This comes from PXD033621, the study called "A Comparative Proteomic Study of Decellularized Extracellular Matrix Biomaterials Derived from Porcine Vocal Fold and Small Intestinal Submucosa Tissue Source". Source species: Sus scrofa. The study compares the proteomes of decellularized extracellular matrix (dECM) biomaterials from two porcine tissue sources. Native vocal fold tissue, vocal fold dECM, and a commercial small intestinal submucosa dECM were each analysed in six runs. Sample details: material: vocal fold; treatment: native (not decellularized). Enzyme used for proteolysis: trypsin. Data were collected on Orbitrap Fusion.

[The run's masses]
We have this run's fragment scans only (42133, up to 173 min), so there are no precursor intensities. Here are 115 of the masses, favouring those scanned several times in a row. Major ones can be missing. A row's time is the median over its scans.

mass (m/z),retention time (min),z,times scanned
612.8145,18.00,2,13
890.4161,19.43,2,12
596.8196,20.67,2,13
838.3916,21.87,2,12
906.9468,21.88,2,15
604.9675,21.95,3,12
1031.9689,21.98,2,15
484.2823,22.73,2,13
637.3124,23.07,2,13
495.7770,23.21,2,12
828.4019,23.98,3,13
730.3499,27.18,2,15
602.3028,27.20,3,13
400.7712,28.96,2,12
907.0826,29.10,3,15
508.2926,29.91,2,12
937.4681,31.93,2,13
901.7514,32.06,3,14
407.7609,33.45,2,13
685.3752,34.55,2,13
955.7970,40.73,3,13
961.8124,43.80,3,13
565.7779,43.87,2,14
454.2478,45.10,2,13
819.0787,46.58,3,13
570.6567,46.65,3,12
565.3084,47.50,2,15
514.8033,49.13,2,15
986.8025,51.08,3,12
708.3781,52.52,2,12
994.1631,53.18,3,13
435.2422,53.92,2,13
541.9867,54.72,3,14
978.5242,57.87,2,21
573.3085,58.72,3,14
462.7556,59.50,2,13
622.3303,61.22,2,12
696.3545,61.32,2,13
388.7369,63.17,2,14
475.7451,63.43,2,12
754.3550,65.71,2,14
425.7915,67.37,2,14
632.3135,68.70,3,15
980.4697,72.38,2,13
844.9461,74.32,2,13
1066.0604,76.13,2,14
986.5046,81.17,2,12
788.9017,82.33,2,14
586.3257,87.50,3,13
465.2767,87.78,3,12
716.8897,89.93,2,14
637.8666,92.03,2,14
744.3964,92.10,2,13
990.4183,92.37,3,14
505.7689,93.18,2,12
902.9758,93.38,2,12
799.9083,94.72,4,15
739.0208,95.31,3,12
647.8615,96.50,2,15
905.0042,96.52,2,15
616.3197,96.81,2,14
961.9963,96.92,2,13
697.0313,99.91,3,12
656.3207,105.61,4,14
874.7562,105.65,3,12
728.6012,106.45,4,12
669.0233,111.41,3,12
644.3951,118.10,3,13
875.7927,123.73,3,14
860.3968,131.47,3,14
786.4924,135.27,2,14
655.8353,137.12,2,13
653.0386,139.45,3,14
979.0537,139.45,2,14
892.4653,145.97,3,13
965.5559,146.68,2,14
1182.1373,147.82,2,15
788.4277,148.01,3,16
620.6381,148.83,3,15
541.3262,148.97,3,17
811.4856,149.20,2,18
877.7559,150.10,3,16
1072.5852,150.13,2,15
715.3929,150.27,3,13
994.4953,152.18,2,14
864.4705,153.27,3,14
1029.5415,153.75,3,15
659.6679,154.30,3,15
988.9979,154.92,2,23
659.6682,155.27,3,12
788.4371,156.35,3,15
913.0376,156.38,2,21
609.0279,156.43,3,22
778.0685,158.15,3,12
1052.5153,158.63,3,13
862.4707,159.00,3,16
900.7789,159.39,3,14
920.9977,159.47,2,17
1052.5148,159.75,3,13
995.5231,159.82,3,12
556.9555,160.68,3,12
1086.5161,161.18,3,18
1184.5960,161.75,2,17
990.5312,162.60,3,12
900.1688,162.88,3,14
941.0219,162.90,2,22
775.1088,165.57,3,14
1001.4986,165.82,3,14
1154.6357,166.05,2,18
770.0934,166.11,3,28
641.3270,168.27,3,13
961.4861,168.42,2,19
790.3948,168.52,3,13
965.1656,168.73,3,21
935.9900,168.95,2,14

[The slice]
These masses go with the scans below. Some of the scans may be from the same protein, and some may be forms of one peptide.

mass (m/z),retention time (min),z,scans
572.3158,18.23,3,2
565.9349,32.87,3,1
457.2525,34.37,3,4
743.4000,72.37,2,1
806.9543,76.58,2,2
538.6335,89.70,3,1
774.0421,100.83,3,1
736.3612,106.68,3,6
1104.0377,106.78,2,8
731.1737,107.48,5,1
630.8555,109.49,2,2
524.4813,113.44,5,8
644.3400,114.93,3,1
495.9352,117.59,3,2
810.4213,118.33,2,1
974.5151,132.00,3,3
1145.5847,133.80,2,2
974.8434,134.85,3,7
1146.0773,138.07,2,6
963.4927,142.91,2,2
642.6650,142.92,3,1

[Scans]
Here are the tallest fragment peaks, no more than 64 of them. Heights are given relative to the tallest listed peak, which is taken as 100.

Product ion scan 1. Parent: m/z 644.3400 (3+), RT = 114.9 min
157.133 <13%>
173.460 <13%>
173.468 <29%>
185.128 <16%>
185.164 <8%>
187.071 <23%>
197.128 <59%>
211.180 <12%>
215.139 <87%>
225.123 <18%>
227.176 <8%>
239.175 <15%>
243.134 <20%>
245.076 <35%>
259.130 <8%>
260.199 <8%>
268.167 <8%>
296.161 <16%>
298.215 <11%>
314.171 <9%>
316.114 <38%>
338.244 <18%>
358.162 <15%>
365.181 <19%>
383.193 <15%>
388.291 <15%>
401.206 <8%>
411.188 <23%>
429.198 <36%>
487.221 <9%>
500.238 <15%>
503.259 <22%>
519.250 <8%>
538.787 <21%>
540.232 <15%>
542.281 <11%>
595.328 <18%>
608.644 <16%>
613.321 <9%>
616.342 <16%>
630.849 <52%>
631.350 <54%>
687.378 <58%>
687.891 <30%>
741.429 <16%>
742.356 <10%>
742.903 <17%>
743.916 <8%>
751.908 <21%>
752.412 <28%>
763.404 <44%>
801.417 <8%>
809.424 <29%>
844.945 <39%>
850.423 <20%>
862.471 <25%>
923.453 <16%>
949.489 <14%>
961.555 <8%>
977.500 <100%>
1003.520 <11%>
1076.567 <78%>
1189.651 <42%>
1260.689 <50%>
Matches: {"ELADEIALVDVMEDKLK": "99%"}
Protein: L-lactate dehydrogenase A chain (LDHA, P00339)
Annotation: 977.500 = y(8) | 215.139 = a(2) | 1076.567 = y(9) | 631.350 = y(11)++ M+1 | 630.849 = y(11)++ | 1260.689 = y(11) | 763.404 = y(6) | 1189.651 = y(10) | 844.945 = y(15)++ | 316.114 = int. ADE | 429.198 = b(4) | 245.076 = int. DE | 809.424 = y(14)++ | 752.412 = y(13)++ M+1 | 862.471 = y(7) | 187.071 = int. AD | 411.188 = b(4)-H2O | 538.787 = y(9)++ | 751.908 = y(13)++ | 243.134 = b(2) | 595.328 = y(10)++ | 225.123 = b(2)-H2O | 742.903 = y(13)-H2O++ | 296.161 = b(3)-H2O | 185.128 = int. LA | 358.162 = int. DEI | 388.291 = y(3) | 540.232 = b(5)-H2O | 157.133 = int. LA-CO | 298.215 = int. IAL | 742.356 = b(7) | 314.171 = b(3) | 260.199 = y(2) | 401.206 = a(4)

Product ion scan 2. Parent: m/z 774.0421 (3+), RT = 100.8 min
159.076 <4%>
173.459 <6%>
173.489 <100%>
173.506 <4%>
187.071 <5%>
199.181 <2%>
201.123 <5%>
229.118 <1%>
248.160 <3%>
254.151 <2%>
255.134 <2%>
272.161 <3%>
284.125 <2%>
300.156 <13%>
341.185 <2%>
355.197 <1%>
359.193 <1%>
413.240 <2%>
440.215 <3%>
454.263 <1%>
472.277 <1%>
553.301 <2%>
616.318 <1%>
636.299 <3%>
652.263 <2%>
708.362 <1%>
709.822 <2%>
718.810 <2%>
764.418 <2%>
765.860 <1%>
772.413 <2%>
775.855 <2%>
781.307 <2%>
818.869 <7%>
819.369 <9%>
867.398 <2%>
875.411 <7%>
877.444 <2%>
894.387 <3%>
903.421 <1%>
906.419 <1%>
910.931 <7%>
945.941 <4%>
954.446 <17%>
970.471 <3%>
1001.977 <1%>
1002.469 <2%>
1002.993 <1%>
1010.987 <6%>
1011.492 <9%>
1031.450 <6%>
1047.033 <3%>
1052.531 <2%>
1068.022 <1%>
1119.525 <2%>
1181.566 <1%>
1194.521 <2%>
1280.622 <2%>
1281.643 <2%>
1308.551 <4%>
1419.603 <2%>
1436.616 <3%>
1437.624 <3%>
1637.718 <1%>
Matches: {"DALLSALSIQNYHLEC[Carboxymethyl]NETK": "99%"}
Protein: Spectrin beta chain (A0A480YNX2)
Annotation: 954.446 = y(16)++ | 300.156 = b(3) | 819.369 = y(13)++ M+1 | 1011.492 = y(17)++ M+1 | 818.869 = y(13)++ | 875.411 = y(14)++ | 910.931 = y(15)++ | 1010.987 = y(17)++ | 1031.450 = y(8) | 187.071 = b(2) | 159.076 = a(2) | 945.941 = y(16)-NH3++ | 1308.551 = y(10) | 894.387 = y(7) | 272.161 = a(3) | 1437.624 = y(11) M+1 | 248.160 = y(2) | 1436.616 = y(11) | 781.307 = y(6) | 413.240 = b(4) | 1002.469 = y(17)-NH3++ | 652.263 = y(5) | 1194.521 = y(9) | 553.301 = b(6)-H2O | 718.810 = y(11)++ | 359.193 = y(3)-H2O | 1001.977 = y(17)-H2O++

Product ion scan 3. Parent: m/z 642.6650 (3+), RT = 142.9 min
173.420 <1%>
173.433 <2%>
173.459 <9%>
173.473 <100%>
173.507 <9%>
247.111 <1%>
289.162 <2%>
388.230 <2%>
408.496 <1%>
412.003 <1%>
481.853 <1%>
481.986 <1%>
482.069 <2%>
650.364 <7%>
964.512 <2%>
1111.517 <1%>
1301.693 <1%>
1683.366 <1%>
Matches: {"C[Carboxymethyl]LFGLGEALNSIYVVGGR": "60%"}
Protein: BTB domain-containing protein (A0A8D1K378), if the peptide is right
Annotation: 650.364 = y(6) | 388.230 = y(4) | 289.162 = y(3) | 964.512 = y(9) | 247.111 = a(2)

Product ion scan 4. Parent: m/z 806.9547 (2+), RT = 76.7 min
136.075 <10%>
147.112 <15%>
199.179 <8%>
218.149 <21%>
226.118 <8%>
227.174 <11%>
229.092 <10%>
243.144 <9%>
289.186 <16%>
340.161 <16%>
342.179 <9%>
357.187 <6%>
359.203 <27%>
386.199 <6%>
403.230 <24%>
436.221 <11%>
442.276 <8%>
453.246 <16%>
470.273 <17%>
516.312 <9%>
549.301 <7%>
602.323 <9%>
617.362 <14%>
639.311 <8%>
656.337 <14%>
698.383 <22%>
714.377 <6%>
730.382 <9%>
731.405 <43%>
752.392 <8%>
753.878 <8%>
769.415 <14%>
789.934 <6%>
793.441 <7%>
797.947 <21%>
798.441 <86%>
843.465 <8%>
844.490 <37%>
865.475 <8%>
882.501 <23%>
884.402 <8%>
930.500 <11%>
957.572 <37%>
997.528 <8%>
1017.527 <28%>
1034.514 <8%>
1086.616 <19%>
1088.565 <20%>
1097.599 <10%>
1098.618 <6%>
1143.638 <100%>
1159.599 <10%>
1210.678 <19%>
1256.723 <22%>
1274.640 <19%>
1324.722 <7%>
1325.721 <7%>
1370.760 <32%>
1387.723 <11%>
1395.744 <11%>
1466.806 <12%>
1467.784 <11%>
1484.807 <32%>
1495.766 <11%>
Matches: {"KNNLGELINTLNAAK": "99%"}
Protein: Triosephosphate isomerase (TPI1, Q29371)
Annotation: 1143.638 = y(11) | 798.441 = precursor-NH3++ | 731.405 = y(7) | 844.490 = y(8) | 957.572 = y(9) | 1370.760 = y(13) | 1484.807 = y(14) | 403.230 = y(4) | 882.501 = b(8) | 698.383 = b(13)++ | 1256.723 = y(12) | 218.149 = y(2) | 797.947 = precursor-H2O++ | 1210.678 = b(11) | 1086.616 = y(10) | 470.273 = b(4) | 340.161 = b(3)-NH3 | 453.246 = b(4)-NH3 | 289.186 = y(3) | 147.112 = y(1) | 617.362 = y(6) | 656.337 = b(6) | 769.415 = b(7) | 1466.806 = b(14) | 1467.784 = y(14)-NH3 | 227.174 = int. LI | 1395.744 = b(13) | 1097.599 = b(10) | 229.092 = int. NN | 243.144 = b(2) | 516.312 = y(5) | 342.179 = int. NNL | 226.118 = b(2)-NH3 | 752.392 = b(7)-NH3 | 199.179 = int. LI-CO | 639.311 = b(6)-NH3 | 865.475 = b(8)-NH3 | 442.276 = a(4) | 1325.721 = b(12) M+1 | 1324.722 = b(12) | 549.301 = b(10)++ | 714.377 = y(7)-NH3 | 386.199 = y(4)-NH3 | 357.187 = b(3)

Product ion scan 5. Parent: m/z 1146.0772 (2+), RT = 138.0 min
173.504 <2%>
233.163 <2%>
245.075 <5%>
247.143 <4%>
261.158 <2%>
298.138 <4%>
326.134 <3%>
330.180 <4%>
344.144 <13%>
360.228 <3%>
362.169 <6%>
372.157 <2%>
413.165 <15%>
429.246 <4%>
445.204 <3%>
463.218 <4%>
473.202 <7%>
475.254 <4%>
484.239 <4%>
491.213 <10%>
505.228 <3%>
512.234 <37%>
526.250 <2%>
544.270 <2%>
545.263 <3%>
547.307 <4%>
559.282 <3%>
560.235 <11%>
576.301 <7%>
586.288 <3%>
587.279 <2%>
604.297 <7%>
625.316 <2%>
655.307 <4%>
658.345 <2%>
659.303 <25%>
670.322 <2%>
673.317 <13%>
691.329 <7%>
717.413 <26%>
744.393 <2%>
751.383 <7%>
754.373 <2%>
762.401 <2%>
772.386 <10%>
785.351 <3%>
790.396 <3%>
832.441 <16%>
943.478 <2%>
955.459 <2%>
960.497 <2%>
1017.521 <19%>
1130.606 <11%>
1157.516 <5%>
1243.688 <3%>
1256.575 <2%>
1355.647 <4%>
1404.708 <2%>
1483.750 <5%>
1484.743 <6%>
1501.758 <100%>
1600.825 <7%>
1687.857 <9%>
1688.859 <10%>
Matches: {"EDVFLSVPC[Carboxymethyl]ILGQN[Deamidated]GISDVVK": "99%"}
Protein: L-lactate dehydrogenase A chain (LDHA, P00339)
Annotation: 1501.758 = y(14) | 717.413 = y(7) | 1017.521 = y(10) | 832.441 = y(8) | 673.317 = b(6)-H2O | 344.144 = b(3) | 1130.606 = y(11) | 1688.859 = y(16) M+1 | 772.386 = b(7)-H2O | 491.213 = b(4) | 1687.857 = y(16) | 691.329 = b(6) | 604.297 = b(5) | 1600.825 = y(15) | 751.383 = y(14)++ | 473.202 = b(4)-H2O | 576.301 = a(5) | 1484.743 = y(14)-H2O M+1 | 362.169 = int. DVF | 245.075 = b(2) | 1483.750 = y(14)-H2O | 547.307 = y(5) | 247.143 = int. VF | 475.254 = int. DVFL | 463.218 = a(4) | 790.396 = b(7) | 1243.688 = y(12) | 326.134 = b(3)-H2O | 586.288 = b(5)-H2O | 360.228 = int. VFL | 372.157 = int. PC[Carboxymethyl]I | 670.322 = int. PC[Carboxymethyl]ILGQ | 261.158 = int. FL | 960.497 = y(9) | 1404.708 = y(13) | 943.478 = y(9)-NH3 | 233.163 = int. FL-CO | 762.401 = a(7)

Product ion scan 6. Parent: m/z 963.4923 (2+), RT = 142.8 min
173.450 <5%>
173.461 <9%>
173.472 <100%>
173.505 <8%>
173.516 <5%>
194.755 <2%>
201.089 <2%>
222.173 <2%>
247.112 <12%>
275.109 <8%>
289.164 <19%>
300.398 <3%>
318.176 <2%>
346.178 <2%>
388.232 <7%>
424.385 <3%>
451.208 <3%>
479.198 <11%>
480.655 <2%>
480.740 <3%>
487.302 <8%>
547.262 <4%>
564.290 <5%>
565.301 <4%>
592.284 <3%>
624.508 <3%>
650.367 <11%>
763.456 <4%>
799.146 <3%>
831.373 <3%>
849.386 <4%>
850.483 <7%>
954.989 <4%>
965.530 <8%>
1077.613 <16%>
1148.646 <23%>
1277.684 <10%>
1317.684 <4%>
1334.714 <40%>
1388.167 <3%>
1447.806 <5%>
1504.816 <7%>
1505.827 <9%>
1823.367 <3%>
Matches: {"C[Carboxymethyl]LFGLGEALNSIYVVGGR": "99%"}
Protein: BTB domain-containing protein (A0A8D1K378)
Annotation: 1334.714 = y(13) | 1148.646 = y(11) | 289.164 = y(3) | 1077.613 = y(10) | 247.112 = a(2) | 479.198 = b(4) | 650.367 = y(6) | 1277.684 = y(12) | 1505.827 = y(15) M+1 | 487.302 = y(5) | 275.109 = b(2) | 388.232 = y(4) | 1504.816 = y(15) | 850.483 = y(8) | 1447.806 = y(14) | 564.290 = a(5) | 763.456 = y(7) | 849.386 = b(8) | 1317.684 = y(13)-NH3 | 954.989 = precursor-NH3++ | 831.373 = b(8)-H2O | 592.284 = b(5) | 201.089 = int. EA

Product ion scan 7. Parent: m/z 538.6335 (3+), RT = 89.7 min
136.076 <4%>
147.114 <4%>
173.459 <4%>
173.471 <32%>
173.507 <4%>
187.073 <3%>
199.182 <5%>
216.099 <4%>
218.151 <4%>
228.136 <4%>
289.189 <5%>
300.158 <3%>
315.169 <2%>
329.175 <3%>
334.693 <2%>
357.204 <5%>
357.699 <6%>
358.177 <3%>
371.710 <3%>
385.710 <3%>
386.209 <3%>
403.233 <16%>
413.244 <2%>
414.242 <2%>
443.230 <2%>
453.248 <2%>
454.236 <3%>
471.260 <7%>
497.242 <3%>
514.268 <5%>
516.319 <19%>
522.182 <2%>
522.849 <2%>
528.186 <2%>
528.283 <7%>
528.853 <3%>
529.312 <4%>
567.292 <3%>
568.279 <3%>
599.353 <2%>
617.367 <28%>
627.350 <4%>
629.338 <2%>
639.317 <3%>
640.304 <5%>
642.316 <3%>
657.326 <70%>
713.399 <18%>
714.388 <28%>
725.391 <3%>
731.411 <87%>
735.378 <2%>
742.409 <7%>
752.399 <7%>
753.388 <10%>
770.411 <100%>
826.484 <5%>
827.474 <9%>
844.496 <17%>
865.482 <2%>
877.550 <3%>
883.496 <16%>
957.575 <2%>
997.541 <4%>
Against scan 4, the neutral mass is about 0.98 Da heavier. Recurring here: that scan's y(2), y(3), y(4), y(5), y(6), y(7), y(8) and y(9). Shifted by that mass: scan 4's b(3) to 358.177, b(4) to 471.260, b(6) to 657.326, b(7) to 770.411, b(8) to 883.496.
Matches: {"KN[Deamidated]NLGELINTLNAAK": "70%", "KNN[Deamidated]LGELINTLNAAK": "30%"}
Protein: Triosephosphate isomerase (TPI1, Q29371)
Annotation for the leading candidate: 770.411 = b(7) | 731.411 = y(7) | 657.326 = b(6) | 617.367 = y(6) | 714.388 = y(7)-NH3 | 516.319 = y(5) | 713.399 = y(7)-H2O | 844.496 = y(8) | 403.233 = y(4) | 883.496 = b(8) | 753.388 = b(7)-NH3 | 827.474 = y(8)-NH3 | 471.260 = b(4) | 528.283 = b(5) | 752.399 = b(7)-H2O | 357.699 = y(7)-NH3++ | 289.189 = y(3) | 357.204 = y(7)-H2O++ | 826.484 = y(8)-H2O | 640.304 = b(6)-NH3 | 228.136 = int. NL | 147.114 = y(1) | 997.541 = b(9) | 218.151 = y(2) | 216.099 = int. NT | 358.177 = b(3) | 639.317 = b(6)-H2O | 386.209 = y(4)-NH3 | 187.073 = int. GE | 725.391 = b(14)-H2O++ | 300.158 = int. LGE | 454.236 = b(4)-NH3 | 385.710 = b(7)++ | 414.242 = y(8)-NH3++ | 443.230 = int. NTLN | 957.575 = y(9) | 599.353 = y(6)-H2O | 413.244 = int. LGEL | 865.482 = b(8)-H2O | 453.248 = b(4)-H2O

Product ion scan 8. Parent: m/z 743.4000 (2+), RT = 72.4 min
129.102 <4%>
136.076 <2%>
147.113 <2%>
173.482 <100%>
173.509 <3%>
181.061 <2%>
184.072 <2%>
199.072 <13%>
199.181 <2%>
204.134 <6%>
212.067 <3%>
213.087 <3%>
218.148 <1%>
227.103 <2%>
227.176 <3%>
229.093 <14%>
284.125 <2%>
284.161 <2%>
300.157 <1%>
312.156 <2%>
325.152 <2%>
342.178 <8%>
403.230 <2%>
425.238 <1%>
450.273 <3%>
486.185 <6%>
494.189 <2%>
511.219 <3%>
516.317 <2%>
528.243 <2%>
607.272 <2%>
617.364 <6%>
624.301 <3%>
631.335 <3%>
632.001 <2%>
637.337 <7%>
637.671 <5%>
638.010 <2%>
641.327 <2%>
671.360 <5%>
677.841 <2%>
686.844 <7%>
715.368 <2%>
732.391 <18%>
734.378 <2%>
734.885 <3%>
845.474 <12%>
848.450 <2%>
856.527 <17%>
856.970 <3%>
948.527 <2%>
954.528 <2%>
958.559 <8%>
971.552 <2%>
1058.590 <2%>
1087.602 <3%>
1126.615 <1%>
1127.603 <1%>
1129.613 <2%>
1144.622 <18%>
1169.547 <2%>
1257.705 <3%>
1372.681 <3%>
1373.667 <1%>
Compared with scan 4, this peptide measures about 127.11 Da lighter. The peaks in common include scan 4's y(1), y(2), y(4), y(5) and y(6).
Matches: {"NNLGELIN[Deamidated]TLNAAK": "99%"}
Protein: Triosephosphate isomerase (TPI1, Q29371)
Annotation: 732.391 = y(7) | 1144.622 = y(11) | 229.093 = b(2) | 845.474 = y(8) | 958.559 = y(9) | 342.178 = b(3) | 617.364 = y(6) | 129.102 = y(1)-H2O | 1257.705 = y(12) | 1087.602 = y(10) | 212.067 = b(2)-NH3 | 511.219 = b(5)-NH3 | 624.301 = b(6)-NH3 | 734.885 = precursor-NH3++ | 641.327 = b(6) | 325.152 = b(3)-NH3 | 147.113 = y(1) | 528.243 = b(5) | 403.230 = y(4) | 516.317 = y(5) | 715.368 = y(7)-NH3 | 300.157 = int. LGE | 1126.615 = y(11)-H2O | 1127.603 = y(11)-NH3 | 218.148 = y(2)

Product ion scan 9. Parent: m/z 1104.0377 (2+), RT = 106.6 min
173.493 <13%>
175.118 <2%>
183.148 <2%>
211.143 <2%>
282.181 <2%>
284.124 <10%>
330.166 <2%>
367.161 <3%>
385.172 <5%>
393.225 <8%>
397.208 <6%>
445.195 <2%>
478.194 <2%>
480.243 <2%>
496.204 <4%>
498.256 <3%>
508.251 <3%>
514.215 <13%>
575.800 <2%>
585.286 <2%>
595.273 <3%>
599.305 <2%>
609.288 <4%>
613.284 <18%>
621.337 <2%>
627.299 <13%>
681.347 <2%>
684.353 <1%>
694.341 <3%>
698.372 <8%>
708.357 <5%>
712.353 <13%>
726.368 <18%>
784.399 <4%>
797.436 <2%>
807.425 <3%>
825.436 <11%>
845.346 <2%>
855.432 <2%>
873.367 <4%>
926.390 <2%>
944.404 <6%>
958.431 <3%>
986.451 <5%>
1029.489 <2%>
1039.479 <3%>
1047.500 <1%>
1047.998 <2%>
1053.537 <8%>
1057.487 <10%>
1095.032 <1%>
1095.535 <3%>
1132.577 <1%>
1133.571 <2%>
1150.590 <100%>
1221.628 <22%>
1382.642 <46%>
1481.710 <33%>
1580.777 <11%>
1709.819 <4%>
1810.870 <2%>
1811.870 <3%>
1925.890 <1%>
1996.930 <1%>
Matches: {"LPADTEVVC[Carboxymethyl]APPTAYIDFAR": "99%"}
Protein: Triosephosphate isomerase (TPI1, Q29371)
Annotation: 1150.590 = y(10) | 1382.642 = y(12) | 1481.710 = y(13) | 1221.628 = y(11) | 726.368 = b(7) | 613.284 = int. PADTEV | 627.299 = b(6) | 514.215 = int. PADTE | 1580.777 = y(14) | 825.436 = b(8) | 284.124 = int. PAD | 1057.487 = b(10) | 698.372 = a(7) | 393.225 = y(3) | 1053.537 = y(9) | 397.208 = b(4) | 385.172 = int. PADT | 708.357 = b(7)-H2O | 986.451 = b(9) | 609.288 = b(6)-H2O | 1709.819 = y(15) | 784.399 = y(6) | 498.256 = b(5) | 508.251 = y(4) | 1095.535 = precursor-NH3++ | 1039.479 = b(10)-H2O | 1811.870 = y(16) M+1 | 807.425 = b(8)-H2O | 599.305 = a(6) | 797.436 = a(8) | 1133.571 = y(10)-NH3 | 211.143 = b(2) | 1029.489 = a(10) | 855.432 = y(7) | 1810.870 = y(16) | 183.148 = a(2) | 1047.998 = y(19)++ M+1 | 621.337 = y(5) | 282.181 = b(3) | 445.195 = int. DTEV | 175.118 = y(1) | 480.243 = b(5)-H2O | 330.166 = int. TEV | 575.800 = y(10)++ | 1925.890 = y(17) | 1996.930 = y(18) | 1095.032 = precursor-H2O++ | 1132.577 = y(10)-H2O | 1047.500 = y(19)++

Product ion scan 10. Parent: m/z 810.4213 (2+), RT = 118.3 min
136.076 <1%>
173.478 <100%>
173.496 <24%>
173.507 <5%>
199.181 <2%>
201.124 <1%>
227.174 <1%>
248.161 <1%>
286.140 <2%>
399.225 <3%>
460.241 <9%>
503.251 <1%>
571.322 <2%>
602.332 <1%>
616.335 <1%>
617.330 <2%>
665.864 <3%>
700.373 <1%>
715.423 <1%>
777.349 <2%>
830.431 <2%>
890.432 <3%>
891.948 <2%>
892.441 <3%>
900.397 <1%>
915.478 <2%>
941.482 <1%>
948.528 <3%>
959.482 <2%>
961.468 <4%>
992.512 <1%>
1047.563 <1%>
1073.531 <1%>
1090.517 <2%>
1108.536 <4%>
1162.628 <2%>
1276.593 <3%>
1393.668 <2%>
Matches: {"ILDGLFAIC[Carboxymethyl]GVPDTK": "99%"}
Protein: Histidine--tRNA ligase, cytoplasmic (HARS1, A0A8W4F9L4)
Annotation: 460.241 = y(4) | 1108.536 = y(10) | 961.468 = y(9) | 890.432 = y(8) | 399.225 = b(4) | 199.181 = a(2) | 1393.668 = y(13) | 777.349 = y(7) | 1090.517 = y(10)-H2O | 616.335 = y(6) | 227.174 = b(2) | 248.161 = y(2)

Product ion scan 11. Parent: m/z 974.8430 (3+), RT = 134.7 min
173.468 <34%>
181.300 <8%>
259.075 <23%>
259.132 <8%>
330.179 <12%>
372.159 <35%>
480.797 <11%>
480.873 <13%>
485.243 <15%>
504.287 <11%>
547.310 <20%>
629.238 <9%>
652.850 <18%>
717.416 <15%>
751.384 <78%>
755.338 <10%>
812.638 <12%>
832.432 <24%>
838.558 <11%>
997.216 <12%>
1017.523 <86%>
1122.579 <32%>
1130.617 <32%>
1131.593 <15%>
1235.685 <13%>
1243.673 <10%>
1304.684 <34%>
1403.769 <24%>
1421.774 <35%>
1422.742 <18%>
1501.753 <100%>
Relative to scan 5, this peptide measures about 631.37 Da heavier. Shared peaks include scan 5's y(5), y(7), y(8), y(10), y(11), y(12), y(14) and y(14)++. Shifted by that mass: scan 5's b(4) to 1122.579 (b(10) here), b(5) to 1235.685 (b(11) here), b(7) to 1421.774 (b(13) here).
Matches: {"GLYGIKEDVFLSVPC[Carboxymethyl]ILGQN[Deamidated]GISDVVK": "90%"}
Protein: L-lactate dehydrogenase A chain (LDHA, P00339)
Annotation: 1501.753 = y(14) | 1017.523 = y(10) | 751.384 = y(14)++ | 372.159 = int. PC[Carboxymethyl]I | 1421.774 = b(13) | 1304.684 = b(12)-H2O | 1122.579 = b(10) | 1130.617 = y(11) | 832.432 = y(8) | 1403.769 = b(13)-H2O | 259.075 = int. PC[Carboxymethyl] | 547.310 = y(5) | 652.850 = b(12)-H2O++ | 717.416 = y(7) | 485.243 = int. PC[Carboxymethyl]IL | 1235.685 = b(11) | 504.287 = b(5) | 1243.673 = y(12)

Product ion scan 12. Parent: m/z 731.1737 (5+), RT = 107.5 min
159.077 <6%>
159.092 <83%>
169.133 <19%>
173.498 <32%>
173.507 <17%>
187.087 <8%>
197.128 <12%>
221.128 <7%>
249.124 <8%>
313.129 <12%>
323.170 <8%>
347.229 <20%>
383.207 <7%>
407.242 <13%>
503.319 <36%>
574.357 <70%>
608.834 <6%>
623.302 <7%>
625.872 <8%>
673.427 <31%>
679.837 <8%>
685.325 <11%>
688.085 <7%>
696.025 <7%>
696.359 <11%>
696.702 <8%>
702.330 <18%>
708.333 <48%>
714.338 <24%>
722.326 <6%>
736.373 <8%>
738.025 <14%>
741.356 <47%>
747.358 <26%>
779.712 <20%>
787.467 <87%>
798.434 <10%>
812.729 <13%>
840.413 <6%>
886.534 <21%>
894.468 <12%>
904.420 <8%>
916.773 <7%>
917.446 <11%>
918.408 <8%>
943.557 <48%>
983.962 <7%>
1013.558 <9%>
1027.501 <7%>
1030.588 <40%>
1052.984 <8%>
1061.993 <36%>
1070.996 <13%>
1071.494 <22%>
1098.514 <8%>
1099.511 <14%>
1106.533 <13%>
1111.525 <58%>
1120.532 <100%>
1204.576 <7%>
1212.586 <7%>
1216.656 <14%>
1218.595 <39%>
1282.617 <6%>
Matches: {"LGVHPLSC[Carboxymethyl]HGWILGEHGDSSVPVWSGVNVAGVSLK": "99%"}
Protein: L-lactate dehydrogenase A chain (LDHA, P00339)
Annotation: 1120.532 = b(21)++ | 787.467 = y(8) | 159.092 = W immonium | 574.357 = y(6) | 1111.525 = b(21)-H2O++ | 943.557 = y(10) | 1030.588 = y(11) | 1218.595 = b(23)++ | 1061.993 = b(20)-H2O++ | 503.319 = y(5) | 673.427 = y(7) | 747.358 = b(21)+++ | 714.338 = b(20)+++ | 1071.494 = b(20)++ M+1 | 886.534 = y(9) | 347.229 = y(3) | 779.712 = b(22)+++ | 169.133 = int. VP-CO | 1216.656 = y(12) | 1070.996 = b(20)++ | 812.729 = b(23)+++ | 407.242 = b(4) | 197.128 = int. VP | 917.446 = b(17)-H2O++ | 685.325 = b(19)+++ | 1013.558 = y(11)-NH3 | 679.837 = b(12)++ | 736.373 = b(13)++ | 983.962 = b(18)++ | 623.302 = b(11)++ | 383.207 = int. PVW | 608.834 = y(12)++

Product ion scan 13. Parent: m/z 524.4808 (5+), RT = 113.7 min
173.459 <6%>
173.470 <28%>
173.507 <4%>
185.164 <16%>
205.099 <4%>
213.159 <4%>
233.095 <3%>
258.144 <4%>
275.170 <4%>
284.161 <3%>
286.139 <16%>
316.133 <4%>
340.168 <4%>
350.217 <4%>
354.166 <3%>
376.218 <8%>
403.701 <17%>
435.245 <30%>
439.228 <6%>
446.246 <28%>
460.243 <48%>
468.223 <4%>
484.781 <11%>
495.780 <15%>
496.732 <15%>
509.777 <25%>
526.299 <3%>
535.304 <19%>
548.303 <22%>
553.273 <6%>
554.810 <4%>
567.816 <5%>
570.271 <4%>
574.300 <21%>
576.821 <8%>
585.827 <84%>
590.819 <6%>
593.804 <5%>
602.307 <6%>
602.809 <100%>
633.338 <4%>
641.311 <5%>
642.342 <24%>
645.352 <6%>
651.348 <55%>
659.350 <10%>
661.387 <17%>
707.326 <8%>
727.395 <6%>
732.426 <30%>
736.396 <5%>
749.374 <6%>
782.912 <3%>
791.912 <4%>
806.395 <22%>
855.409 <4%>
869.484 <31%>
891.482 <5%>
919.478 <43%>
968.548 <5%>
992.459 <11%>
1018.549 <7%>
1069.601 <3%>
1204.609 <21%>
Matches: {"VIHDHFGIVEGLMTTVHAITATQK": "99%"}
Protein: Glyceraldehyde-3-phosphate dehydrogenase (GAPDH, P00355)
Annotation: 602.809 = b(11)++ | 585.827 = y(11)++ | 651.348 = y(12)++ | 460.243 = b(8)++ | 919.478 = b(8) | 869.484 = y(8) | 435.245 = y(8)++ | 732.426 = y(7) | 509.777 = b(9)++ | 642.342 = y(12)-H2O++ | 548.303 = y(5) | 806.395 = b(7) | 1204.609 = b(11) | 574.300 = b(10)++ | 535.304 = y(10)++ | 403.701 = b(7)++ | 661.387 = y(6) | 286.139 = int. VEG | 185.164 = a(2) | 484.781 = y(9)++ | 659.350 = b(12)++ | 576.821 = y(11)-H2O++ | 376.218 = y(3) | 1018.549 = b(9) | 602.307 = b(5) | 749.374 = b(6) | 727.395 = y(14)-H2O++ | 439.228 = int. TTVH | 968.548 = y(9) | 593.804 = b(11)-H2O++ | 891.482 = a(8) | 736.396 = y(14)++ | 213.159 = b(2) | 205.099 = int. MT-CO | 275.170 = y(2) | 791.912 = y(15)-H2O++ | 258.144 = y(2)-NH3 | 350.217 = b(3) | 526.299 = y(10)-H2O++ | 1069.601 = y(10) | 233.095 = int. MT

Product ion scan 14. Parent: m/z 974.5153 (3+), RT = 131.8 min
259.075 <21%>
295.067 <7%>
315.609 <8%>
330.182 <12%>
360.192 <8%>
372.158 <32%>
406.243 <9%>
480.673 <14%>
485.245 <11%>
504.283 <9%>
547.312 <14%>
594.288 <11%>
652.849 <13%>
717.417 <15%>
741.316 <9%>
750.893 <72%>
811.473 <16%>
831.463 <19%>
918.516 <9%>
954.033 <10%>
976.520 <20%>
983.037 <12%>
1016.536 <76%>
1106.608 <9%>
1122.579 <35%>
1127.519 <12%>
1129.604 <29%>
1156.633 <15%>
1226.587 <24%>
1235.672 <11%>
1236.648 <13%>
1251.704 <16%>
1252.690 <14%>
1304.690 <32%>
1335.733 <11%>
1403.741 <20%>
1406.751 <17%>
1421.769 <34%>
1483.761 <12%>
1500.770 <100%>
Compared with scan 11, the neutral mass is about 0.98 Da lighter. Shared peaks include that scan's b(5), b(10), b(11), b(13), y(5) and y(7). Moved by the same mass, divided by the ion's charge: that scan's y(8) to 831.463, y(10) to 1016.536, y(14) to 1500.770, y(14)++ to 750.893.
Matches: {"GLYGIKEDVFLSVPC[Carboxymethyl]ILGQNGISDVVK": "90%"}
Protein: L-lactate dehydrogenase A chain (LDHA, P00339)
Annotation: 1500.770 = y(14) | 1016.536 = y(10) | 750.893 = y(14)++ | 1122.579 = b(10) | 1421.769 = b(13) | 372.158 = int. PC[Carboxymethyl]I | 1304.690 = b(12)-H2O | 1129.604 = y(11) | 259.075 = int. PC[Carboxymethyl] | 1403.741 = y(13) | 831.463 = y(8) | 717.417 = y(7) | 547.312 = y(5) | 652.849 = b(12)-H2O++ | 1483.761 = y(14)-NH3 | 1235.672 = b(11) | 485.245 = int. PC[Carboxymethyl]IL | 504.283 = b(5)

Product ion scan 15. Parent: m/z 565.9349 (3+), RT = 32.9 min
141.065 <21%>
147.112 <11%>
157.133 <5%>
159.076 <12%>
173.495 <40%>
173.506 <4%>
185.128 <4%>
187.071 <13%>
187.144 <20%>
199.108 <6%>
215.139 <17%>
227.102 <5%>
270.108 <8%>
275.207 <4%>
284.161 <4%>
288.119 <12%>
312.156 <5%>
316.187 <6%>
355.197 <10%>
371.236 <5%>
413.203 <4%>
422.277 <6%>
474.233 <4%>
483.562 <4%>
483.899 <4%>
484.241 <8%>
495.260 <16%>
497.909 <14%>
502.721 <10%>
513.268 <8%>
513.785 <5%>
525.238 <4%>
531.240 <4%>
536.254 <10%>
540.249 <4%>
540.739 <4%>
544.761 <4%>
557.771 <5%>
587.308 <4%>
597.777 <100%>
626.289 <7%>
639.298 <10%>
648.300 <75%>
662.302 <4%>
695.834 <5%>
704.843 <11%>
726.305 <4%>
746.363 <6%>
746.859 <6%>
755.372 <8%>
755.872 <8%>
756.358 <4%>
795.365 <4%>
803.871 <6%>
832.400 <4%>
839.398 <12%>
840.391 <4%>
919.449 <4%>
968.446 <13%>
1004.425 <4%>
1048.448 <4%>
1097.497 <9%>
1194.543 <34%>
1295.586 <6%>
Matches: {"ADTLTPEEC[Carboxymethyl]QQFKK": "99%"}
Protein: Septin (SEPTIN7, F1SIK9)
Annotation: 597.777 = y(9)++ | 648.300 = y(10)++ | 1194.543 = y(9) | 187.144 = int. TL-CO | 215.139 = int. TL | 968.446 = y(7) | 187.071 = b(2) | 288.119 = b(3) | 159.076 = a(2) | 839.398 = y(6) | 147.112 = y(1) | 704.843 = y(11)++ | 639.298 = y(10)-H2O++ | 1097.497 = y(8) | 755.872 = y(12)++ M+1 | 755.372 = y(12)++ | 484.241 = b(5)-H2O | 270.108 = b(3)-H2O | 1295.586 = y(10) | 422.277 = y(3) | 746.859 = y(12)-NH3++ | 803.871 = y(13)-H2O++ | 199.108 = int. TP | 316.187 = int. TLT | 746.363 = y(12)-H2O++ | 695.834 = y(11)-H2O++ | 227.102 = int. PE | 275.207 = y(2) | 540.249 = y(8)-H2O++ | 540.739 = y(8)-NH3++

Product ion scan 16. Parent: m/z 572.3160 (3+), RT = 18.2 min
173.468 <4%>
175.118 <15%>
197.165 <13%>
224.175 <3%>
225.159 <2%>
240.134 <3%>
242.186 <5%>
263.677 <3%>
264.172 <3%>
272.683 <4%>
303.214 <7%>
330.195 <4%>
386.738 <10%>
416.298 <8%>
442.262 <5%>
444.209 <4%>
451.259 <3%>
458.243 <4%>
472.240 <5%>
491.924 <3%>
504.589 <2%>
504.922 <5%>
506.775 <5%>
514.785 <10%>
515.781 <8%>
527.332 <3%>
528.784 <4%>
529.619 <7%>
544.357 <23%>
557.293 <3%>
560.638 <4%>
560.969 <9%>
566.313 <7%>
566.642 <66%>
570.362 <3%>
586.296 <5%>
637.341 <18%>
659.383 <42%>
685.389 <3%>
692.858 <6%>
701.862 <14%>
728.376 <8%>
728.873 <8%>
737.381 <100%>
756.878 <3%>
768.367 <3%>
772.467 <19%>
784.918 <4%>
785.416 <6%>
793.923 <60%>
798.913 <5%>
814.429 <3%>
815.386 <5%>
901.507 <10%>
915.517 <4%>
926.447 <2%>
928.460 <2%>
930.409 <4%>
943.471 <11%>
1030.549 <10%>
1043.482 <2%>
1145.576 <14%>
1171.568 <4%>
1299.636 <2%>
Matches: {"HHTVLPYHWQIKR": "80%"}
Protein: TCDD inducible poly(ADP-ribose) polymerase (TIPARP, A0A8D0IZD6), if the peptide is right
Annotation: 566.642 = precursor-NH3+++ | 544.357 = y(4) | 175.118 = y(1) | 1030.549 = y(7) | 416.298 = y(3) | 515.781 = y(7)++ | 303.214 = y(2) | 566.313 = precursor-H2O+++ | 586.296 = b(9)++ | 1171.568 = b(9) | 272.683 = y(4)++ | 685.389 = b(6) | 264.172 = y(4)-NH3++ | 527.332 = y(4)-NH3 | 1299.636 = b(10)

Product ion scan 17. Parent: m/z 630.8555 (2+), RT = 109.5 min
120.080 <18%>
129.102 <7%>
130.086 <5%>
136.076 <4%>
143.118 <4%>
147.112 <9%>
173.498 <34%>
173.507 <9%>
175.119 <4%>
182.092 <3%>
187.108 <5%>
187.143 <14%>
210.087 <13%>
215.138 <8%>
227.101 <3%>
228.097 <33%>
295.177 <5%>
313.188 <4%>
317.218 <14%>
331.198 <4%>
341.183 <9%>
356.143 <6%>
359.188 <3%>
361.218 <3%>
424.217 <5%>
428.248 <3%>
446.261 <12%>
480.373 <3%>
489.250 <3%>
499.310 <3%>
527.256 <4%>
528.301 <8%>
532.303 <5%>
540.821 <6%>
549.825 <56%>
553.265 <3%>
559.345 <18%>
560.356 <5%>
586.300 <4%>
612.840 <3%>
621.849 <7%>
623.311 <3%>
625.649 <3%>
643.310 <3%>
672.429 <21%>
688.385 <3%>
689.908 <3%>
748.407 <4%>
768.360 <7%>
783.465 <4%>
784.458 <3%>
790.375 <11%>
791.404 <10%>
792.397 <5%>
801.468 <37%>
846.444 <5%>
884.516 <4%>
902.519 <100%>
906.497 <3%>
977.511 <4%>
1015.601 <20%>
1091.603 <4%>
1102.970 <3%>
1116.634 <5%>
Matches: {"GSTLTELLEGLK": "99%"}
Protein: a variant or close relative of Serpin domain-containing protein (LOC396684, F1SCC7)
Annotation: 902.519 = y(8) | 549.825 = y(10)-H2O++ | 801.468 = y(7) | 228.097 = b(3)-H2O | 672.429 = y(6) | 1015.601 = y(9) | 559.345 = y(5) | 187.143 = int. TL-CO | 317.218 = y(3) | 446.261 = y(4) | 341.183 = b(4)-H2O | 147.112 = y(1) | 215.138 = int. TL | 621.849 = precursor-H2O++ | 129.102 = y(1)-H2O | 1116.634 = y(10) | 130.086 = y(1)-NH3 | 884.516 = y(8)-H2O | 783.465 = y(7)-H2O | 331.198 = a(4) | 359.188 = b(4) | 428.248 = y(4)-H2O

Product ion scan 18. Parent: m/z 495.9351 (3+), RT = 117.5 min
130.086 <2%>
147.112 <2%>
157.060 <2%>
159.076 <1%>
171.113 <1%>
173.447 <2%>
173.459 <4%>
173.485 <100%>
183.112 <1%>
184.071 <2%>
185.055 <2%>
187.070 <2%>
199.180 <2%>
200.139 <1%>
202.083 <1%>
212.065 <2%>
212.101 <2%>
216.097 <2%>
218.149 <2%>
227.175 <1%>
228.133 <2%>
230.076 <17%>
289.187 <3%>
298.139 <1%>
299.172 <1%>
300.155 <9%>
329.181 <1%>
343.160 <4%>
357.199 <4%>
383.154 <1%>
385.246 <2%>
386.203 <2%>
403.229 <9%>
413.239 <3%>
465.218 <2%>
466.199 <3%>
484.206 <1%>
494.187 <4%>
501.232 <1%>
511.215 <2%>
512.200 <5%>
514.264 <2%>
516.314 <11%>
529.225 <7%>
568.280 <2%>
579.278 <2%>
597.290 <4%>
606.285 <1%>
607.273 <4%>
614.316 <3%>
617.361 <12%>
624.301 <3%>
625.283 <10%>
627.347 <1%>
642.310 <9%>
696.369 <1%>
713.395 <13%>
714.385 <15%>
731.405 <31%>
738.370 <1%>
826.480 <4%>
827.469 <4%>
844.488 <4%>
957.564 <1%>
Same neutral mass as scan 8, at another charge, but 45 min later. A modification may sit on another residue here, which would move the fragments between the two sites. Shared peaks include that scan's y(1), y(2), y(4), y(5) and y(6).
Matches: {"NN[Deamidated]LGELINTLNAAK": "85%", "N[Deamidated]NLGELINTLNAAK": "15%"}
Protein: Triosephosphate isomerase (TPI1, Q29371)
Annotation for the leading candidate: 731.405 = y(7) | 230.076 = b(2) | 714.385 = y(7)-NH3 | 713.395 = y(7)-H2O | 617.361 = y(6) | 516.314 = y(5) | 625.283 = b(6)-NH3 | 403.229 = y(4) | 642.310 = b(6) | 300.155 = int. LGE | 529.225 = b(5) | 512.200 = b(5)-NH3 | 827.469 = y(8)-NH3 | 357.199 = y(7)-H2O++ | 826.480 = y(8)-H2O | 844.488 = y(8) | 343.160 = b(3) | 614.316 = a(6) | 289.187 = y(3) | 624.301 = b(6)-H2O | 413.239 = int. LGEL | 511.215 = b(5)-H2O | 199.180 = int. LI-CO | 218.149 = y(2) | 228.133 = int. IN | 216.097 = int. NT | 187.070 = int. GE | 130.086 = y(1)-NH3 | 147.112 = y(1) | 386.203 = y(4)-NH3 | 212.065 = b(2)-H2O | 738.370 = b(7)-NH3 | 159.076 = int. GE-CO | 329.181 = int. INT | 501.232 = a(5) | 299.172 = int. LNA | 227.175 = int. LI | 202.083 = a(2) | 957.564 = y(9) | 171.113 = int. LG | 200.139 = y(2)-H2O | 383.154 = b(4)-NH3

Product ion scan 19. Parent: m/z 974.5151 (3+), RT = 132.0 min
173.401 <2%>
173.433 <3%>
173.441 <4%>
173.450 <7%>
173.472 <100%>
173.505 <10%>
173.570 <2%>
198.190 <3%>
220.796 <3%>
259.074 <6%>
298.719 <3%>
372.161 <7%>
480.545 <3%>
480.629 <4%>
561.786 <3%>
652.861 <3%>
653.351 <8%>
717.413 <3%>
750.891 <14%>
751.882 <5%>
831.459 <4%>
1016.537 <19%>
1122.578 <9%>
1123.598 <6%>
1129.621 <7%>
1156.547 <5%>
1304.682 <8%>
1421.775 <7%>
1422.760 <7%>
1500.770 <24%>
The same precursor as scan 14 and at about the same time. The peaks in common include that scan's b(10), b(13), y(7), y(8), y(10), y(11), y(14) and y(14)++.
Matches: {"GLYGIKEDVFLSVPC[Carboxymethyl]ILGQNGISDVVK": "60%"}
Protein: L-lactate dehydrogenase A chain (LDHA, P00339), if the peptide is right
Annotation: 1500.770 = y(14) | 1016.537 = y(10) | 750.891 = y(14)++ | 1122.578 = b(10) | 1304.682 = b(12)-H2O | 1421.775 = b(13) | 372.161 = int. PC[Carboxymethyl]I | 1129.621 = y(11) | 831.459 = y(8) | 717.413 = y(7)

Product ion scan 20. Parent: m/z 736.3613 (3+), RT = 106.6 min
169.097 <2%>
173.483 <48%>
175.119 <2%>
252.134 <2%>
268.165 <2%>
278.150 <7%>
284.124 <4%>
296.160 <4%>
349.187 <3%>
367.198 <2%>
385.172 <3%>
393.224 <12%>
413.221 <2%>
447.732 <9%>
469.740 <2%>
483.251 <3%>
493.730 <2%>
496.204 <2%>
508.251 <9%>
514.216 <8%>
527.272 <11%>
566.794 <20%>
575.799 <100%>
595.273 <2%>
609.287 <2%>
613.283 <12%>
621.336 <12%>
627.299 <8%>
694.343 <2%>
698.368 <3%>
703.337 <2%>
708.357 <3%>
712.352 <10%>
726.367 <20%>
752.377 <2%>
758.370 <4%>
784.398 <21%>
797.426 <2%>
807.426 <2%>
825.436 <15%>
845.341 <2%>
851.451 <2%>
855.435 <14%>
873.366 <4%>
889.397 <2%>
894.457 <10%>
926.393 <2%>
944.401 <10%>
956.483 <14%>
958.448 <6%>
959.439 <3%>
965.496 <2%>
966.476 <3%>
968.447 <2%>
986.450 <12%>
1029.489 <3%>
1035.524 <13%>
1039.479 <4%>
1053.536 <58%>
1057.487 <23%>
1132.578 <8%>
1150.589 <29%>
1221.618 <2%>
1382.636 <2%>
Same neutral mass as scan 9, at another charge and at about the same time. Recurring here: that scan's y(5), y(6), y(7), y(9), y(10), y(10)++, y(11) and y(12).
Matches: {"LPADTEVVC[Carboxymethyl]APPTAYIDFAR": "99%"}
Protein: Triosephosphate isomerase (TPI1, Q29371)
Annotation: 575.799 = y(10)++ | 1053.536 = y(9) | 1150.589 = y(10) | 1057.487 = b(10) | 784.398 = y(6) | 566.794 = y(10)-H2O++ | 726.367 = b(7) | 825.436 = b(8) | 956.483 = y(8) | 855.435 = y(7) | 1035.524 = y(9)-H2O | 393.224 = y(3) | 621.336 = y(5) | 986.450 = b(9) | 613.283 = int. PADTEV | 527.272 = y(9)++ | 508.251 = y(4) | 514.216 = int. PADTE | 1132.578 = y(10)-H2O | 627.299 = b(6) | 278.150 = int. PPT-H2O | 958.448 = a(9) | 296.160 = int. PPT | 284.124 = int. PAD | 1039.479 = b(10)-H2O | 1029.489 = a(10) | 698.368 = a(7) | 385.172 = int. PADT | 708.357 = b(7)-H2O | 175.119 = y(1) | 807.426 = b(8)-H2O | 1221.618 = y(11) | 968.447 = b(9)-H2O | 1382.636 = y(12) | 367.198 = int. APPT | 609.287 = b(6)-H2O | 469.740 = y(8)-H2O++ | 169.097 = int. PA

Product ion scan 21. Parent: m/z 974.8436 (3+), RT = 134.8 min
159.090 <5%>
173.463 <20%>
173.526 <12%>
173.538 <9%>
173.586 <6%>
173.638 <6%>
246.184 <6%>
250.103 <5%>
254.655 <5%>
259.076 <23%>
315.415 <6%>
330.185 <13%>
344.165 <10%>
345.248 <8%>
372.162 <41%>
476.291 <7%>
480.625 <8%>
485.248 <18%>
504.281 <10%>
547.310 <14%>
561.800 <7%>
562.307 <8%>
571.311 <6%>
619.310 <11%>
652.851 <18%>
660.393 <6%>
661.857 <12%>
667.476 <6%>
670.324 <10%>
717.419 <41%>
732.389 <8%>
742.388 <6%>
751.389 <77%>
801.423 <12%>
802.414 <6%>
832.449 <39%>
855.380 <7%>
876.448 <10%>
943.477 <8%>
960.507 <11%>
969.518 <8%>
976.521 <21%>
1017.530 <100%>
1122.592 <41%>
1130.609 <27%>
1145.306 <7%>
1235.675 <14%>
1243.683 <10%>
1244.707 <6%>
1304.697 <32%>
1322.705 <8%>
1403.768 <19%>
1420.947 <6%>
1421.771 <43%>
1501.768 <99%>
Same precursor as scan 11 and at about the same time. Shared peaks include that scan's y(5), y(7), y(8), y(10), y(11), y(12), y(14) and y(14)++.
Matches: {"GLYGIKEDVFLSVPC[Carboxymethyl]ILGQN[Deamidated]GISDVVK": "99%"}
Protein: L-lactate dehydrogenase A chain (LDHA, P00339)
Annotation: 1017.530 = y(10) | 1501.768 = y(14) | 751.389 = y(14)++ | 1421.771 = b(13) | 717.419 = y(7) | 372.162 = int. PC[Carboxymethyl]I | 1122.592 = b(10) | 832.449 = y(8) | 1304.697 = b(12)-H2O | 1130.609 = y(11) | 259.076 = int. PC[Carboxymethyl] | 1403.768 = b(13)-H2O | 652.851 = b(12)-H2O++ | 485.248 = int. PC[Carboxymethyl]IL | 1235.675 = b(11) | 547.310 = y(5) | 661.857 = b(12)++ | 960.507 = y(9) | 504.281 = b(5) | 1243.683 = y(12) | 670.324 = int. PC[Carboxymethyl]ILGQ | 876.448 = b(8) | 345.248 = y(3) | 943.477 = y(9)-NH3 | 1322.705 = b(12) | 476.291 = a(5) | 561.800 = b(10)++ | 660.393 = y(6) | 246.184 = y(2) | 742.388 = y(14)-H2O++

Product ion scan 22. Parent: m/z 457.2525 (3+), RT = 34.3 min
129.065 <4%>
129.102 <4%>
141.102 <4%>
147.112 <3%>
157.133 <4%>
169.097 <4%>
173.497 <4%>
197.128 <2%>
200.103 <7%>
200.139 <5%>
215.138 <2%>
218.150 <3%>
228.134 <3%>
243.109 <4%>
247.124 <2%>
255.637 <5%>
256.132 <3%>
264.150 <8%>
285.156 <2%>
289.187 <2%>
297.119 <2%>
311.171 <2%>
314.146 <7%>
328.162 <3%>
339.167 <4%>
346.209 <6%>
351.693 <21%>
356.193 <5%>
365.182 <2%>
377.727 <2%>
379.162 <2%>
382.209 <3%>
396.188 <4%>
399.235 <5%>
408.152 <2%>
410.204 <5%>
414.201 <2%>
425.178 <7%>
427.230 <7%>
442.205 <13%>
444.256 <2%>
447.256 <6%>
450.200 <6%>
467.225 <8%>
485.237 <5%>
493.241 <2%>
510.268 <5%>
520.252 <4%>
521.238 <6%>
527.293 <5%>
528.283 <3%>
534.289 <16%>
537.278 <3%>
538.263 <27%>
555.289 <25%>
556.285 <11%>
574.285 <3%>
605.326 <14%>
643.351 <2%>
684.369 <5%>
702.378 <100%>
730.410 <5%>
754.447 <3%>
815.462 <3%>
Matches: {"GAAQNIIPASTGAAK": "99%"}
Protein: Glyceraldehyde-3-phosphate dehydrogenase (GAPDH, P00355)
Annotation: 702.378 = y(8) | 538.263 = b(6)-NH3 | 555.289 = b(6) | 351.693 = y(8)++ | 534.289 = y(6) | 605.326 = y(7) | 442.205 = b(5) | 425.178 = b(5)-NH3 | 314.146 = int. AQN | 427.230 = int. AQNI | 200.103 = b(3) | 346.209 = y(4) | 447.256 = y(5) | 485.237 = int. PASTGA | 684.369 = y(8)-H2O | 200.139 = y(2)-H2O | 527.293 = a(6) | 356.193 = int. QNI | 243.109 = int. QN | 129.102 = y(1)-H2O | 141.102 = int. PA-CO | 169.097 = int. PA | 129.065 = b(2) | 228.134 = int. NI | 328.162 = b(4) | 218.150 = y(2) | 147.112 = y(1) | 537.278 = b(6)-H2O | 256.132 = int. PAS | 815.462 = y(9) | 289.187 = y(3) | 414.201 = int. PASTG

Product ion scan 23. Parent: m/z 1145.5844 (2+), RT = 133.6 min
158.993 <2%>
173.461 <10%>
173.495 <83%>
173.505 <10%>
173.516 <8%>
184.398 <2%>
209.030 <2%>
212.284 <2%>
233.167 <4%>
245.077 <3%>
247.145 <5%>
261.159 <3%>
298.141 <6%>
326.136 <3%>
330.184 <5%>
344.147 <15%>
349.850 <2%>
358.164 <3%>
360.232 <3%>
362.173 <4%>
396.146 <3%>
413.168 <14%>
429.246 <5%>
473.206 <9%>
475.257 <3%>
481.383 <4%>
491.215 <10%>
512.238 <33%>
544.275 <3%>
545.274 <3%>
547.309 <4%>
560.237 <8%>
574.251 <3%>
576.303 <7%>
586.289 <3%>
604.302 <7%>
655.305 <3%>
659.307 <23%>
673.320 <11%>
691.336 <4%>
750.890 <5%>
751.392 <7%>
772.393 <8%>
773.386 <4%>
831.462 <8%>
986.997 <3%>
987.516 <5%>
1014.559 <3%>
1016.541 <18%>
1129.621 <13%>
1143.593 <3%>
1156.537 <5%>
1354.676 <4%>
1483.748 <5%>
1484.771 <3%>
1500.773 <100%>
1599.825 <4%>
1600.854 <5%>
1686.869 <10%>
Relative to scan 5, the neutral mass is about 0.99 Da lighter. The peaks in common include that scan's b(2), b(3), b(4), b(5), b(6) and y(5). Shifted by that mass, divided by the ion's charge: scan 5's y(8) to 831.462, y(10) to 1016.541, y(11) to 1129.621, y(14) to 1500.773, y(14)++ to 750.890.
Matches: {"EDVFLSVPC[Carboxymethyl]ILGQNGISDVVK": "99%"}
Protein: L-lactate dehydrogenase A chain (LDHA, P00339)
Annotation: 1500.773 = y(14) | 1016.541 = y(10) | 344.147 = b(3) | 1129.621 = y(11) | 673.320 = b(6)-H2O | 491.215 = b(4) | 1686.869 = y(16) | 473.206 = b(4)-H2O | 831.462 = y(8) | 772.393 = b(7)-H2O | 604.302 = b(5) | 751.392 = y(14)++ M+1 | 576.303 = a(5) | 1483.748 = y(14)-NH3 | 247.145 = int. VF | 750.890 = y(14)++ | 1599.825 = y(15) | 691.336 = b(6) | 233.167 = int. FL-CO | 362.173 = int. DVF | 547.309 = y(5) | 326.136 = b(3)-H2O | 586.289 = b(5)-H2O | 261.159 = int. FL | 1014.559 = y(19)-H2O++ | 475.257 = int. DVFL | 245.077 = b(2)

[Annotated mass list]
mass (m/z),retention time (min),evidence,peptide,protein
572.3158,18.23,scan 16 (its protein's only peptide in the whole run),HHTVLPYHWQIKR (uncertain),"TIPARP, if the peptide is right (rests on one peptide)"
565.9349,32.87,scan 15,ADTLTPEEC[Carboxymethyl]QQFKK,SEPTIN7
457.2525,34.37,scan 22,GAAQNIIPASTGAAK,GAPDH
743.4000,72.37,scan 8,NNLGELIN[Deamidated]TLNAAK,TPI1
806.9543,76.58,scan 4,KNNLGELINTLNAAK,TPI1
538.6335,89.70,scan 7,KN[Deamidated]NLGELINTLNAAK (site uncertain),TPI1
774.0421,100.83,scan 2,DALLSALSIQNYHLEC[Carboxymethyl]NETK,Spectrin beta chain (A0A480YNX2)
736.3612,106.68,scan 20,LPADTEVVC[Carboxymethyl]APPTAYIDFAR,TPI1
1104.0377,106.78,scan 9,LPADTEVVC[Carboxymethyl]APPTAYIDFAR,TPI1
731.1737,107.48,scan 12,LGVHPLSC[Carboxymethyl]HGWILGEHGDSSVPVWSGVNVAGVSLK,LDHA
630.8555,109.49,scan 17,GSTLTELLEGLK,a variant or close relative of Serpin domain-containing protein (F1SCC7)
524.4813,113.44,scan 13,VIHDHFGIVEGLMTTVHAITATQK,GAPDH
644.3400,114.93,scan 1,ELADEIALVDVMEDKLK,LDHA
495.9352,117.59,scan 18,NN[Deamidated]LGELINTLNAAK (site uncertain),TPI1
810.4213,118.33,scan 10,ILDGLFAIC[Carboxymethyl]GVPDTK,HARS1
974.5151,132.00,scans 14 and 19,GLYGIKEDVFLSVPC[Carboxymethyl]ILGQNGISDVVK,LDHA
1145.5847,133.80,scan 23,EDVFLSVPC[Carboxymethyl]ILGQNGISDVVK,LDHA
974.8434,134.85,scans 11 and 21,GLYGIKEDVFLSVPC[Carboxymethyl]ILGQN[Deamidated]GISDVVK,LDHA
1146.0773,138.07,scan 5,EDVFLSVPC[Carboxymethyl]ILGQN[Deamidated]GISDVVK,LDHA
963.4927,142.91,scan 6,C[Carboxymethyl]LFGLGEALNSIYVVGGR,BTB domain-containing protein (A0A8D1K378)
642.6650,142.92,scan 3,C[Carboxymethyl]LFGLGEALNSIYVVGGR (uncertain),"BTB domain-containing protein (A0A8D1K378), if the peptide is right"

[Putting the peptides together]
- Scans 1, 5, 11, 12, 14, 21 and 23: 4 peptides of L-lactate dehydrogenase A chain (LDHA, P00339). These scans cover residues 43-59, 178-212 and 279-305 of its 332 residues. Scan 19 may belong here too.
- Scans 4, 7, 8, 9, 18 and 20: 3 peptides of Triosephosphate isomerase (TPI1, Q29371). These scans cover residues 19-53 of its 248 residues.
- Scans 13 and 22: 2 peptides of Glyceraldehyde-3-phosphate dehydrogenase (GAPDH, P00355). These scans cover residues 161-184 and 199-213 of its 333 residues.